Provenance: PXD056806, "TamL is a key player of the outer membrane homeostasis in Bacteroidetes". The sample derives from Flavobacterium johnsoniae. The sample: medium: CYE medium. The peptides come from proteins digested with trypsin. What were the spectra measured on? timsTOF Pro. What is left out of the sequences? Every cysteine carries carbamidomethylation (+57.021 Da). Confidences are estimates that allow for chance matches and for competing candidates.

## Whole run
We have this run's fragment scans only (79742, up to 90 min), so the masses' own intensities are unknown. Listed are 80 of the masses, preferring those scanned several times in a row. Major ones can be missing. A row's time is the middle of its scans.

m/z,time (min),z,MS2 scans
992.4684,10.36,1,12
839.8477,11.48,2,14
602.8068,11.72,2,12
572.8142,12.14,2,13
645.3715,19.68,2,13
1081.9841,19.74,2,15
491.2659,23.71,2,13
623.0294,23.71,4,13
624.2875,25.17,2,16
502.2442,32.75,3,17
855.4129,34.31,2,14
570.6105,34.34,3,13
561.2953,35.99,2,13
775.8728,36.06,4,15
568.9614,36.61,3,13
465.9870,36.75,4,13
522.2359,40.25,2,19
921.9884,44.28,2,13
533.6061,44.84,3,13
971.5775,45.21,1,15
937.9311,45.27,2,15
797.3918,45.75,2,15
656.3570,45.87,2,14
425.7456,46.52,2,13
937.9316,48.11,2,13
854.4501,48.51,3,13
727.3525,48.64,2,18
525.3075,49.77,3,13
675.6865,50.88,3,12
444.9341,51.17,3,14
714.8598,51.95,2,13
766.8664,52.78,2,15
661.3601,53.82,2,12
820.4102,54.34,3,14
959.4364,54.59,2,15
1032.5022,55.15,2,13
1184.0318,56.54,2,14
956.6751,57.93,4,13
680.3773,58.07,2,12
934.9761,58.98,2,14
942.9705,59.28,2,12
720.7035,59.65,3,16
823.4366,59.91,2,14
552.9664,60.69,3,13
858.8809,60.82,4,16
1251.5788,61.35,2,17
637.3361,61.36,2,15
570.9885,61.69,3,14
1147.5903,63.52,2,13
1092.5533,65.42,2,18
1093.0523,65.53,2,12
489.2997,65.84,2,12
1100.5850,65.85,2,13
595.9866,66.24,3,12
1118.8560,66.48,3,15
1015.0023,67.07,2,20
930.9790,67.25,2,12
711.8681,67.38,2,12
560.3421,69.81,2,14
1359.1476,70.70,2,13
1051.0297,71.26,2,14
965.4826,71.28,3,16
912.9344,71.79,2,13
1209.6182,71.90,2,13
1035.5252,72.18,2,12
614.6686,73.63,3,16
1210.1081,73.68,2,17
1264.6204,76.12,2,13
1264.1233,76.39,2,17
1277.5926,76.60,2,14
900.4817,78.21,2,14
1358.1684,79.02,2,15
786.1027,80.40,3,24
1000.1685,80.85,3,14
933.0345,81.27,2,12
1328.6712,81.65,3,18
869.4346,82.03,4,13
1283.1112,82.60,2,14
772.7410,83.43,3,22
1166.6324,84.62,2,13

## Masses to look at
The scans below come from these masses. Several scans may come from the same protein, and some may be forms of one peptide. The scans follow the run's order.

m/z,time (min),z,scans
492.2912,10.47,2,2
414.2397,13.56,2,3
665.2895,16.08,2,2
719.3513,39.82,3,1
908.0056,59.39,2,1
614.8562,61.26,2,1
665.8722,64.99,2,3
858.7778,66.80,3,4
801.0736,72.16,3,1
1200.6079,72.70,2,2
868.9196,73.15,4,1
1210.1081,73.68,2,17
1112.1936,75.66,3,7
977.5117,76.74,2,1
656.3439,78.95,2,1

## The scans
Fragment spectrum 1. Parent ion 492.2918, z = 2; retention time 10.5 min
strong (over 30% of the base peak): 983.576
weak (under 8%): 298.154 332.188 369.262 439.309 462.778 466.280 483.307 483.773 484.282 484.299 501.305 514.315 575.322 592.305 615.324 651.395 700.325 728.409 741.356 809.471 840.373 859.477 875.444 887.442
Best candidate: RVINPATGR - probable, 90%
Ions assigned:
369.262 b3
466.280 b4-NH3
483.307 b4
615.324 y6
651.395 b6
728.409 y7
809.471 b8
983.576 precursor

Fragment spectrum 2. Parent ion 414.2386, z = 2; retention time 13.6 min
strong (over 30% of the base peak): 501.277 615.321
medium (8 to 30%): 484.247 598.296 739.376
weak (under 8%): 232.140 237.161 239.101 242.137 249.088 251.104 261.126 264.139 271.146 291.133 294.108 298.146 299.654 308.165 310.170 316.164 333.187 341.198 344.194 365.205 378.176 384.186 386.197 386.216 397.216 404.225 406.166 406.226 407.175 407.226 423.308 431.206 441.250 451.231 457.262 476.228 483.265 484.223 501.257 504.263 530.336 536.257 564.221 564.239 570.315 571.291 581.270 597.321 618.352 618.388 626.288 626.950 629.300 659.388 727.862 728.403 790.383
Best candidate: VINPATGR - secure, 99%
Ions assigned:
232.140 y2
242.137 y5-H2O 2+
299.654 y6-NH3 2+
308.165 y6 2+
316.164 y3-NH3
333.187 y3
384.186 int. NPAT
386.216 y4-H2O
404.225 y4
407.226 b4-NH3
483.265 y5-H2O
484.247 y5-NH3
501.277 y5
598.296 y6-NH3
615.321 y6
728.403 y7

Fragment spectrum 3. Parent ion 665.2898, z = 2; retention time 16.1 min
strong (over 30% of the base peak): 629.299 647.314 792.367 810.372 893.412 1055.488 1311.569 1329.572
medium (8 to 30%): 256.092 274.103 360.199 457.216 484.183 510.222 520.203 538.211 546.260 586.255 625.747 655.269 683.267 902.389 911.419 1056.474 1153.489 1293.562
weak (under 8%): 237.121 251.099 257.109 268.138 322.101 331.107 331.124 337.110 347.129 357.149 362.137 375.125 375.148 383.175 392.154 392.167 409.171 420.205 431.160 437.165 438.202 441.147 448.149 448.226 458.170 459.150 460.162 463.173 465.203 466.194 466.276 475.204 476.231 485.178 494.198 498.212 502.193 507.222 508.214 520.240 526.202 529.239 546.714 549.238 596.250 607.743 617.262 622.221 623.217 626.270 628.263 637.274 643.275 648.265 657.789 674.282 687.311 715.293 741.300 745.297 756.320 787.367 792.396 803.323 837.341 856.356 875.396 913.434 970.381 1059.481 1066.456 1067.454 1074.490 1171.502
Best candidate: GTDYTYT(-h2o)ADGQR - uncertain, 60% or GTDYT(-h2o)YTADGQR - outside chance, 25%
These differ only in where the modification sits.
Ions assigned under the best match:
256.092 b3-H2O
274.103 b3
360.199 y3
409.171 a4
437.165 b4
438.202 y8-H2O 2+
457.216 y4-H2O
510.222 a5
520.203 b5-H2O
529.239 y5-NH3
538.211 b5
546.260 y5
586.255 y10 2+
628.263 y11-NH3 2+
629.299 y6
683.267 b6-H2O
792.367 y7
837.341 b8-H2O
875.396 y8-H2O
893.412 y8
970.381 b9
1056.474 y9
1153.489 y10-H2O
1171.502 y10
1329.572 precursor

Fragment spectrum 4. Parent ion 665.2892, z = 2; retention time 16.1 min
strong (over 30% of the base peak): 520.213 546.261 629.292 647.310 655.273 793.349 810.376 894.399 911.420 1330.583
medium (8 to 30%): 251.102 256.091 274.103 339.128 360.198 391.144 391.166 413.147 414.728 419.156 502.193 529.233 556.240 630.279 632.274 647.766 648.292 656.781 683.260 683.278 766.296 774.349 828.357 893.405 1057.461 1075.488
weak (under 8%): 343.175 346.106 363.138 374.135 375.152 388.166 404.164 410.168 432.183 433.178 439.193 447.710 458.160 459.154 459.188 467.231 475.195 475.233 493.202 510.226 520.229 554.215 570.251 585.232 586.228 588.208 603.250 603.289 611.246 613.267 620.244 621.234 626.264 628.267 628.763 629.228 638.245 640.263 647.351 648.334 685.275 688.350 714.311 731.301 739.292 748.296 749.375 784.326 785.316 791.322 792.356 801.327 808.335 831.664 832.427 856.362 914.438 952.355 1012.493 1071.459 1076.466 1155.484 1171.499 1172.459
Best candidate: GT(-h2o)DYTYTADGQR - uncertain, 45% or GTD(-h2o)YTYTADGQR - outside chance, 35%
These differ only in where the modification sits.
Ions assigned under the best match:
256.091 b3
343.175 y3-NH3
360.198 y3
419.156 b4
447.710 y8-NH3 2+
475.233 y4
502.193 b5-H2O
520.213 b5
529.233 y5-NH3
546.261 y5
628.267 y11-NH3 2+
628.763 y11-NH3 2+ M+1
629.292 y6-H2O
630.279 y6-NH3
647.310 y6
655.273 a6
656.781 precursor-NH3 2+
683.260 b6
766.296 b7-H2O
784.326 b7
792.356 y7-H2O
793.349 y7-NH3
810.376 y7
893.405 y8-H2O
894.399 y8-NH3
911.420 y8
952.355 b9-H2O
1057.461 y9-NH3
1171.499 y10-H2O

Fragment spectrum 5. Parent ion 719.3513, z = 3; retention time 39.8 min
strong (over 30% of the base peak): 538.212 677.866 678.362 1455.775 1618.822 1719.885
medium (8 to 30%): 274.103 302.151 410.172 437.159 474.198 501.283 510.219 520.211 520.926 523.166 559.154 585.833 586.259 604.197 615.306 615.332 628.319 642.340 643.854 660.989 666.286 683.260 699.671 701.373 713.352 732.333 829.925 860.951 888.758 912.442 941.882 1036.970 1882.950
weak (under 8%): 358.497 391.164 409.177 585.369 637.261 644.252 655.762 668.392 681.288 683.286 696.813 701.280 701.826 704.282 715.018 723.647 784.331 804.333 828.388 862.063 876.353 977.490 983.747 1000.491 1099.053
Best candidate: GTDYTYTADGQRVINPATGR - probable, 90%
Ions assigned:
274.103 b3
437.159 b4
501.283 y5
510.219 a5
520.211 b5-H2O
538.212 b5
615.332 y6
628.319 y17 3+
642.340 y12 2+
677.866 y13 2+
678.362 y13 2+ M+1
683.260 b6-H2O
701.280 b6
713.352 precursor-H2O 3+
828.388 b15 2+
912.442 b17 2+
1455.775 y14
1618.822 y15
1719.885 y16
1882.950 y17

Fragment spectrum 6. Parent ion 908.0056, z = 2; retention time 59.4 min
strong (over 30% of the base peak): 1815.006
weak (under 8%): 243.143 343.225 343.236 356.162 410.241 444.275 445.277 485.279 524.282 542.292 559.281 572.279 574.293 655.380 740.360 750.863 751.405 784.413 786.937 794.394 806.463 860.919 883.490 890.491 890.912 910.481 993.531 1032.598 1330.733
Best candidate: IENKGIEVQFNVTPVK - secure, 99%
Ions assigned:
343.236 y3
444.275 y4
485.279 b4
524.282 b5-H2O
542.292 b5
655.380 b6
784.413 b7
786.937 y14 2+
883.490 b8
993.531 b9-H2O
1330.733 y12
1815.006 precursor

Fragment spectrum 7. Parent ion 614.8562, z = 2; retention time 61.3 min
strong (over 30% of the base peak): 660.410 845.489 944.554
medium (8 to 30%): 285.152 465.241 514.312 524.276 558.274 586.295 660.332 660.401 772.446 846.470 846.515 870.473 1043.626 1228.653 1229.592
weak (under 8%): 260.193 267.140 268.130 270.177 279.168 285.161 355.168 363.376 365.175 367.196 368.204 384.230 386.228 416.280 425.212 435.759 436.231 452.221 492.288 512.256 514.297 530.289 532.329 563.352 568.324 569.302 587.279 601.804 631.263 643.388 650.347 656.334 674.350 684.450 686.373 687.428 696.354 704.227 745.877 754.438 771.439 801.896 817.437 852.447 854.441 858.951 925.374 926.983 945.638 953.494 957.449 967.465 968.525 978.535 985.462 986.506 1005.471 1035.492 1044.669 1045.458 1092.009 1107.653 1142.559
Best candidate: NAVVGQPFGVLK - secure, 99%
Ions assigned:
260.193 y2
267.140 b3-H2O
268.130 b3-NH3
285.152 b3
367.196 b4-NH3
384.230 b4
386.228 y7-NH3 2+
416.280 y4
514.297 int. PFGVL
563.352 y5
569.302 b6
643.388 y6-NH3
660.410 y6
771.439 y7-NH3
845.489 y8
852.447 b9-H2O
944.554 y9
1043.626 y10

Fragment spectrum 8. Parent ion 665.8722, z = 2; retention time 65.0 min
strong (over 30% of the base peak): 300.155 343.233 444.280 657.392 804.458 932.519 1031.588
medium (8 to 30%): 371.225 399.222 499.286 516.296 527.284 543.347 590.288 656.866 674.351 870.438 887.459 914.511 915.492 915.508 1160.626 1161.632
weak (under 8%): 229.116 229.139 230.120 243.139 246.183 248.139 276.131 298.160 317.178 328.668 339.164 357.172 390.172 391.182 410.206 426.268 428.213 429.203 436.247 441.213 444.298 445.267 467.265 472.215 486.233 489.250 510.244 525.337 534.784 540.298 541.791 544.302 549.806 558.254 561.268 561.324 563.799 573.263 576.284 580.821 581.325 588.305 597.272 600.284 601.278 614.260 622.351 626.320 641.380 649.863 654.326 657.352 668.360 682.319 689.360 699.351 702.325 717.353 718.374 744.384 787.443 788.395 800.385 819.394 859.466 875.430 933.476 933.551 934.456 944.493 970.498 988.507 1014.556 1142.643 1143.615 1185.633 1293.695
Compared with scan 6, this peptide measures about 484.27 Da lighter. Recurring here: scan 6's y3 and y4. Shifted by that mass: scan 6's b7 to 300.155 (b3 here), b8 to 399.222 (b4 here).
Best candidate: GIEVQFNVTPVK - secure, 99%
Ions assigned:
229.116 int. EV
246.183 y2
248.139 int. QF-CO
276.131 int. QF
300.155 b3
343.233 y3
371.225 a4
399.222 b4
426.268 y4-H2O
444.280 y4
499.286 a5
516.296 y9 2+
525.337 y5-H2O
527.284 b5
543.347 y5
580.821 y10 2+
656.866 precursor-H2O 2+
657.352 precursor-NH3 2+
657.392 y6
674.351 b6
788.395 b7
804.458 y7
859.466 a8
870.438 b8-NH3
887.459 b8
914.511 y8-H2O
915.492 y8-NH3
915.508 y8-H2O M+1
932.519 y8
970.498 b9-H2O
988.507 b9
1014.556 y9-NH3
1031.588 y9
1160.626 y10

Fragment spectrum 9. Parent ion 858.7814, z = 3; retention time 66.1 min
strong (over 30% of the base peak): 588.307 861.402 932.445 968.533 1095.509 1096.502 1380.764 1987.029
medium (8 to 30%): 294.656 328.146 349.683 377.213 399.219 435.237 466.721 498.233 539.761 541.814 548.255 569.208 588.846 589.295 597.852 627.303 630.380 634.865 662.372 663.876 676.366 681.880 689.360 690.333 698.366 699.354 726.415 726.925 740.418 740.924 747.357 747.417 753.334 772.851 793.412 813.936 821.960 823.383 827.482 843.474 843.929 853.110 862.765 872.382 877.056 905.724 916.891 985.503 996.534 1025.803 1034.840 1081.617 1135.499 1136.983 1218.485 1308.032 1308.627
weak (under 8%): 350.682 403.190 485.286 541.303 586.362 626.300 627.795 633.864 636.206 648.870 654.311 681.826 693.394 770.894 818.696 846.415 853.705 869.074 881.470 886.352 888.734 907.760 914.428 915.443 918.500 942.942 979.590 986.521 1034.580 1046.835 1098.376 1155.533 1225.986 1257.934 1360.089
Best candidate: RNTLVNGGGVILEGVYADGTPNTTR - secure, 99%
Ions assigned:
294.656 y5 2+
377.213 y3
435.237 b9 2+
466.721 y9 2+
485.286 b4
541.303 b11 2+
548.255 y10 2+
588.307 y5
588.846 b12-H2O 2+
597.852 b12 2+
626.300 y12 2+
662.372 b13 2+
681.826 y13-H2O 2+
681.880 b14-H2O 2+
689.360 y6
740.418 b15 2+
740.924 b15 2+ M+1
747.357 y14 2+
821.960 b16 2+
853.110 precursor-NH3 3+
861.402 y8
914.428 y9-H2O
932.445 y9
968.533 b10
985.503 b20-NH3 2+
1081.617 b11
1095.509 y10
1380.764 b14
1987.029 b20

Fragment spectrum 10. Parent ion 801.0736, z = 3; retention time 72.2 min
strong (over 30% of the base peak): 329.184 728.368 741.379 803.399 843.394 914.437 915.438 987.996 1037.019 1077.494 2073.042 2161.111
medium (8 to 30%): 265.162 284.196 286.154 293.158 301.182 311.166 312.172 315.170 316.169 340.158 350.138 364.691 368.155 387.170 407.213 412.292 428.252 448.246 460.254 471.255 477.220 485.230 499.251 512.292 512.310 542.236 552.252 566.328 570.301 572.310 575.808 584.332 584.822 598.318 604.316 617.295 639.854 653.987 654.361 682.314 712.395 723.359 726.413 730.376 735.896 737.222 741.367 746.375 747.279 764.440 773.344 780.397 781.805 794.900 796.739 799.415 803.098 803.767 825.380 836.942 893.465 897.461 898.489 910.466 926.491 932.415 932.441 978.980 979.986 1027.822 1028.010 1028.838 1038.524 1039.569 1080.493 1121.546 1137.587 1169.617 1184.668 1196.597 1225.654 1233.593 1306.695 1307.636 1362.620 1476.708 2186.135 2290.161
Best candidate: NTLVN(-nh3)GGGVILEGVYADGTPNTTR - outside chance, 35%
Ions assigned:
301.182 a3
311.166 b3-H2O
329.184 b3
350.138 int. YAD
364.691 y7-H2O 2+
428.252 b4
570.301 y5-H2O
617.295 y12-H2O 2+
682.314 y13-NH3 2+
728.368 y7-H2O
746.375 y7
794.900 y15-H2O 2+
843.394 y8-H2O
910.466 y18 2+
914.437 y9-H2O
932.441 y9
978.980 y20-NH3 2+
1028.010 y21-H2O 2+
1037.019 y21 2+
1077.494 y10-H2O
1233.593 y12-H2O
1306.695 b14
1362.620 y13-H2O
1476.708 y14-NH3
2073.042 y21
2186.135 y22

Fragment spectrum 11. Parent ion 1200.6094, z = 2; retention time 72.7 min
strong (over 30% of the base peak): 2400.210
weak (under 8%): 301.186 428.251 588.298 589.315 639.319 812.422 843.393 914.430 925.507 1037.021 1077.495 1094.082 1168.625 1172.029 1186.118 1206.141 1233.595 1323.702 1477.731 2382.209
Best candidate: NTLVNGGGVILEGVYADGT(-h2o)PNTTR - outside chance, 20% or NTLVNGGGVILEGVYAD(-h2o)GTPNTTR - outside chance, 10%
These differ only in where the modification sits.
Ions assigned under the best match:
301.186 a3
428.251 b4
812.422 b9
843.393 y8
914.430 y9
925.507 b10
1077.495 y10
1233.595 y12
2400.210 precursor

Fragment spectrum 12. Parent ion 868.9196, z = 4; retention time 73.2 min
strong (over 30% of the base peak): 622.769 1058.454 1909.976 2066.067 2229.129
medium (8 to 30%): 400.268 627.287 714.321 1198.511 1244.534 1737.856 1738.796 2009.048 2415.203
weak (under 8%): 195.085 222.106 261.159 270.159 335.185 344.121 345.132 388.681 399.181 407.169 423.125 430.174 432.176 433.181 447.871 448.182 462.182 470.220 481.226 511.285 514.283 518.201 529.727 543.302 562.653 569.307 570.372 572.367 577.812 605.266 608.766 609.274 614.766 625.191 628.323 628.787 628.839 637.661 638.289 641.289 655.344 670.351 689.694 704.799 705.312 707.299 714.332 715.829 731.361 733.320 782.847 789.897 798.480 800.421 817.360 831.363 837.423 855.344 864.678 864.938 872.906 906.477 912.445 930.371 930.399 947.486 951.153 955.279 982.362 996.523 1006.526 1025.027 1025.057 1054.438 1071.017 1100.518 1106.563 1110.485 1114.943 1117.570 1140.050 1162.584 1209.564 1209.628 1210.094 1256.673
Best candidate: HGGDIFSTDQWYGVGT(-h2o)GLTNETAGNNDLGIPKR - outside chance, 25% or HGGDIFSTDQWYGVGTGLT(-h2o)NETAGNNDLGIPKR - outside chance, 5%
These differ only in where the modification sits.
Ions assigned under the best match:
195.085 b2
261.159 int. IF
344.121 int. NND
399.181 b8-H2O 2+
400.268 y3
407.169 int. WYG
430.174 int. DQW
529.727 b10 2+
569.307 y11-NH3 2+
570.372 y5
577.812 y11 2+
609.274 b6-H2O
622.769 b11 2+
627.287 b6
670.351 y20 3+
714.321 b7
798.480 y7
930.399 b9
996.523 y20-NH3 2+
1025.027 y21-NH3 2+
1058.454 b10
1106.563 y22-NH3 2+
1244.534 b11
1909.976 y19
2009.048 y20
2066.067 y21
2229.129 y22
2415.203 y23

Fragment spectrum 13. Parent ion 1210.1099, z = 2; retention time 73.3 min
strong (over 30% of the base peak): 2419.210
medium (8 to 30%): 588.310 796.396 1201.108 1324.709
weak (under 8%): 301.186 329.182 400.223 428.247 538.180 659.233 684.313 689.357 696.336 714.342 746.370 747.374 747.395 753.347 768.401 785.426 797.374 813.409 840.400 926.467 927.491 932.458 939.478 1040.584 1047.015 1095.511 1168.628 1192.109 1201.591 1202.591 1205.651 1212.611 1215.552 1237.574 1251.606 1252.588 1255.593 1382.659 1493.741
Relative to scan 9, this peptide measures about 155.12 Da lighter. Recurring here: that scan's y5, y6, y9, y10 and y14 2+. Moved by the same mass: scan 9's b10 to 813.409 (b9 here).
Best candidate: NTLVN(deam)GGGVILEGVYADGTPNTTR - probable, 85%
Ions assigned:
301.186 a3
329.182 b3
428.247 b4
588.310 y5
689.357 y6
696.336 b8-H2O
714.342 b8
746.370 y7
747.374 y14 2+
796.396 b9-NH3
813.409 b9
932.458 y9
1095.511 y10
1168.628 b12
1201.108 precursor-H2O 2+
1201.591 precursor-NH3 2+
1251.606 y12
1324.709 b14
1493.741 y14
2419.210 precursor

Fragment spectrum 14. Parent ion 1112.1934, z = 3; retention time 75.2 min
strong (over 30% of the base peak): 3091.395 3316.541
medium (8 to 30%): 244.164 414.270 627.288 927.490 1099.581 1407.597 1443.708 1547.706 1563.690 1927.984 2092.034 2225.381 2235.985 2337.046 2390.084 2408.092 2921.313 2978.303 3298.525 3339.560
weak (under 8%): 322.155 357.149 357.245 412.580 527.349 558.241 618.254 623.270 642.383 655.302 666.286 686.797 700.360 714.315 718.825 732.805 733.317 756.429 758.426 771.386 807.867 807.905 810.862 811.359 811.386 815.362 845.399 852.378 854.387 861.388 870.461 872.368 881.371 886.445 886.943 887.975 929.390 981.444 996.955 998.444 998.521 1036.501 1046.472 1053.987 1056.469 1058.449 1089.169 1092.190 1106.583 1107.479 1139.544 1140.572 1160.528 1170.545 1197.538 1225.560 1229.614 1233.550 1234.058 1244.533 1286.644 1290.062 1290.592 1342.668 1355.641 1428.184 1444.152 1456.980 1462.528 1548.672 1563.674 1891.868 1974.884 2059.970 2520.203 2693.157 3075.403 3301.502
Best candidate: HGGDIFSTDQWYGVGTGLTNETAGNNDLGIPK - secure, 99%
Ions assigned:
244.164 y2
357.149 int. AGNN
357.245 y3
414.270 y4
527.349 y5
627.288 b6
642.383 y6
714.315 b7
732.805 b13 2+
756.429 y7
810.862 b15 2+
815.362 b8
852.378 b16-H2O 2+
861.388 b16 2+
870.461 y8
881.371 b17-NH3 2+
886.445 y18 2+
886.943 y18 2+ M+1
927.490 y9
996.955 b19 2+
998.521 y10
1053.987 b20 2+
1058.449 b10
1099.581 y11
1160.528 b22-NH3 2+
1244.533 b11
1290.062 b25 2+
1342.668 y13
1407.597 b12
1428.184 y27 2+
1443.708 y14
1563.690 b14
1891.868 b18
1927.984 y20
1974.884 b19-H2O
2235.985 b21
2337.046 b22
2390.084 b23-H2O
2408.092 b23
2520.203 y24
2693.157 b26
2921.313 b28
2978.303 b29
3091.395 b30

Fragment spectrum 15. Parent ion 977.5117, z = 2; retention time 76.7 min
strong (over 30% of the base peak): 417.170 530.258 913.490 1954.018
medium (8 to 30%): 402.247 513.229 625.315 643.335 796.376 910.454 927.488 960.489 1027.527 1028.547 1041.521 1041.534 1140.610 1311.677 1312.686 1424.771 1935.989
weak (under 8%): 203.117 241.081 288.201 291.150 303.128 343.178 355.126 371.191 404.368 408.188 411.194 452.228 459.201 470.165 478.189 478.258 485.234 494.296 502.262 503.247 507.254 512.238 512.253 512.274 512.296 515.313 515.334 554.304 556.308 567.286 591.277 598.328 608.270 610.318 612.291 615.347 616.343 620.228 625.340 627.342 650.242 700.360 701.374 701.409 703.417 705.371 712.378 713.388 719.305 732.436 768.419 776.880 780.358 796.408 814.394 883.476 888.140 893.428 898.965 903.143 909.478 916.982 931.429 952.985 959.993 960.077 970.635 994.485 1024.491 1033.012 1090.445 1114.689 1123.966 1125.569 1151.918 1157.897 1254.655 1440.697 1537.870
Best candidate: STNNIIGNINPDWIGGIR - secure, 99%
Ions assigned:
288.201 y2
303.128 b3
402.247 y4
417.170 b4
502.262 a5
512.253 b5-H2O
513.229 b5-NH3
515.334 y5
530.258 b5
615.347 a6
625.340 b6-H2O
643.335 b6
700.360 b7
701.409 y6
796.408 b8-H2O
814.394 b8
883.476 y16 2+
909.478 b9-H2O
910.454 b9-NH3
913.490 y8
927.488 b9
1024.491 b10-NH3
1027.527 y9
1041.534 b10
1140.610 y10
1254.655 y11
1311.677 y12
1312.686 y12 M+1
1424.771 y13
1537.870 y14
1954.018 precursor

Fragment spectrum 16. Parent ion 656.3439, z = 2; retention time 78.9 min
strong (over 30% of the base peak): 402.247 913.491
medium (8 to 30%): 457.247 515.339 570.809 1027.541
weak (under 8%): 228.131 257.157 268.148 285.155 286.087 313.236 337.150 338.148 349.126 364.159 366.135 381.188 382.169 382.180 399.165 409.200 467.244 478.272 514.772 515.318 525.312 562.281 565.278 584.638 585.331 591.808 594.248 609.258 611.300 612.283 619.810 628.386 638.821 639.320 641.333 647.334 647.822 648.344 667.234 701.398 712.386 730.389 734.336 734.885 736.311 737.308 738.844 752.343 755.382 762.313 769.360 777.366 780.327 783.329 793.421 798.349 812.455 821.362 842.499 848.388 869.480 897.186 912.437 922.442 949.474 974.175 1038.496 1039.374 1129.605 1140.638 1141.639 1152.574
Compared with scan 15, the neutral mass is about 642.34 Da lighter. Shared peaks include scan 15's y4, y5, y6, y8 and y9. Moved by the same mass: scan 15's b9 to 285.155 (b3 here).
Best candidate: GNINPDWIGGIR - secure, 99%
Ions assigned:
257.157 a3
285.155 b3
381.188 b4-H2O
382.169 b4-NH3
399.165 int. PDW
402.247 y4
457.247 y8 2+
515.339 y5
570.809 y10 2+
594.248 b6-NH3
647.334 precursor-H2O 2+
647.822 precursor-NH3 2+
701.398 y6
780.327 b7-NH3
913.491 y8
1027.541 y9
1140.638 y10

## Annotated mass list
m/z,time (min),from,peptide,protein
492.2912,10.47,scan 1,RVINPATGR,SusC-like TonB-dependent receptor (A5FMY7)
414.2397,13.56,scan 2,VINPATGR,SusC-like TonB-dependent receptor (A5FMY7)
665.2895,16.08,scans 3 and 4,GTDYTYT(-h2o)ADGQR (site uncertain),SusC-like TonB-dependent receptor (A5FMY7)
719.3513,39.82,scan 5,GTDYTYTADGQRVINPATGR,SusC-like TonB-dependent receptor (A5FMY7)
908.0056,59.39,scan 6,IENKGIEVQFNVTPVK,SusC-like TonB-dependent receptor (A5FMY7)
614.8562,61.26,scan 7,NAVVGQPFGVLK,SusC-like TonB-dependent receptor (A5FMY7)
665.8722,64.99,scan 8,GIEVQFNVTPVK,SusC-like TonB-dependent receptor (A5FMY7)
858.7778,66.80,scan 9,RNTLVNGGGVILEGVYADGTPNTTR,SusC-like TonB-dependent receptor (A5FMY7)
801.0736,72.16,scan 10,NTLVN(-nh3)GGGVILEGVYADGTPNTTR (only a guess),"SusC-like TonB-dependent receptor (A5FMY7), if the peptide is right"
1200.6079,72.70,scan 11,NTLVNGGGVILEGVYADGT(-h2o)PNTTR (only a guess),"SusC-like TonB-dependent receptor (A5FMY7), if the peptide is right"
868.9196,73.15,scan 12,HGGDIFSTDQWYGVGT(-h2o)GLTNETAGNNDLGIPKR (only a guess),"SusC-like TonB-dependent receptor (A5FMY7), if the peptide is right"
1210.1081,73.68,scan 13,NTLVN(deam)GGGVILEGVYADGTPNTTR,SusC-like TonB-dependent receptor (A5FMY7)
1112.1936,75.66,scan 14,HGGDIFSTDQWYGVGTGLTNETAGNNDLGIPK,SusC-like TonB-dependent receptor (A5FMY7)
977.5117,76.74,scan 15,STNNIIGNINPDWIGGIR,SusC-like TonB-dependent receptor (A5FMY7)
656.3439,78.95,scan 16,GNINPDWIGGIR,SusC-like TonB-dependent receptor (A5FMY7)

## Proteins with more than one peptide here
- Scans 1, 2, 3, 5, 6, 7, 8, 9, 13, 14, 15 and 16: 12 peptides of SusC-like TonB-dependent receptor (Fjoh_0403, A5FMY7). These scans cover residues 794-809, 850-881, 887-904 and 922-978 of its 1083 residues. Scans 4, 10, 11 and 12 may belong here too.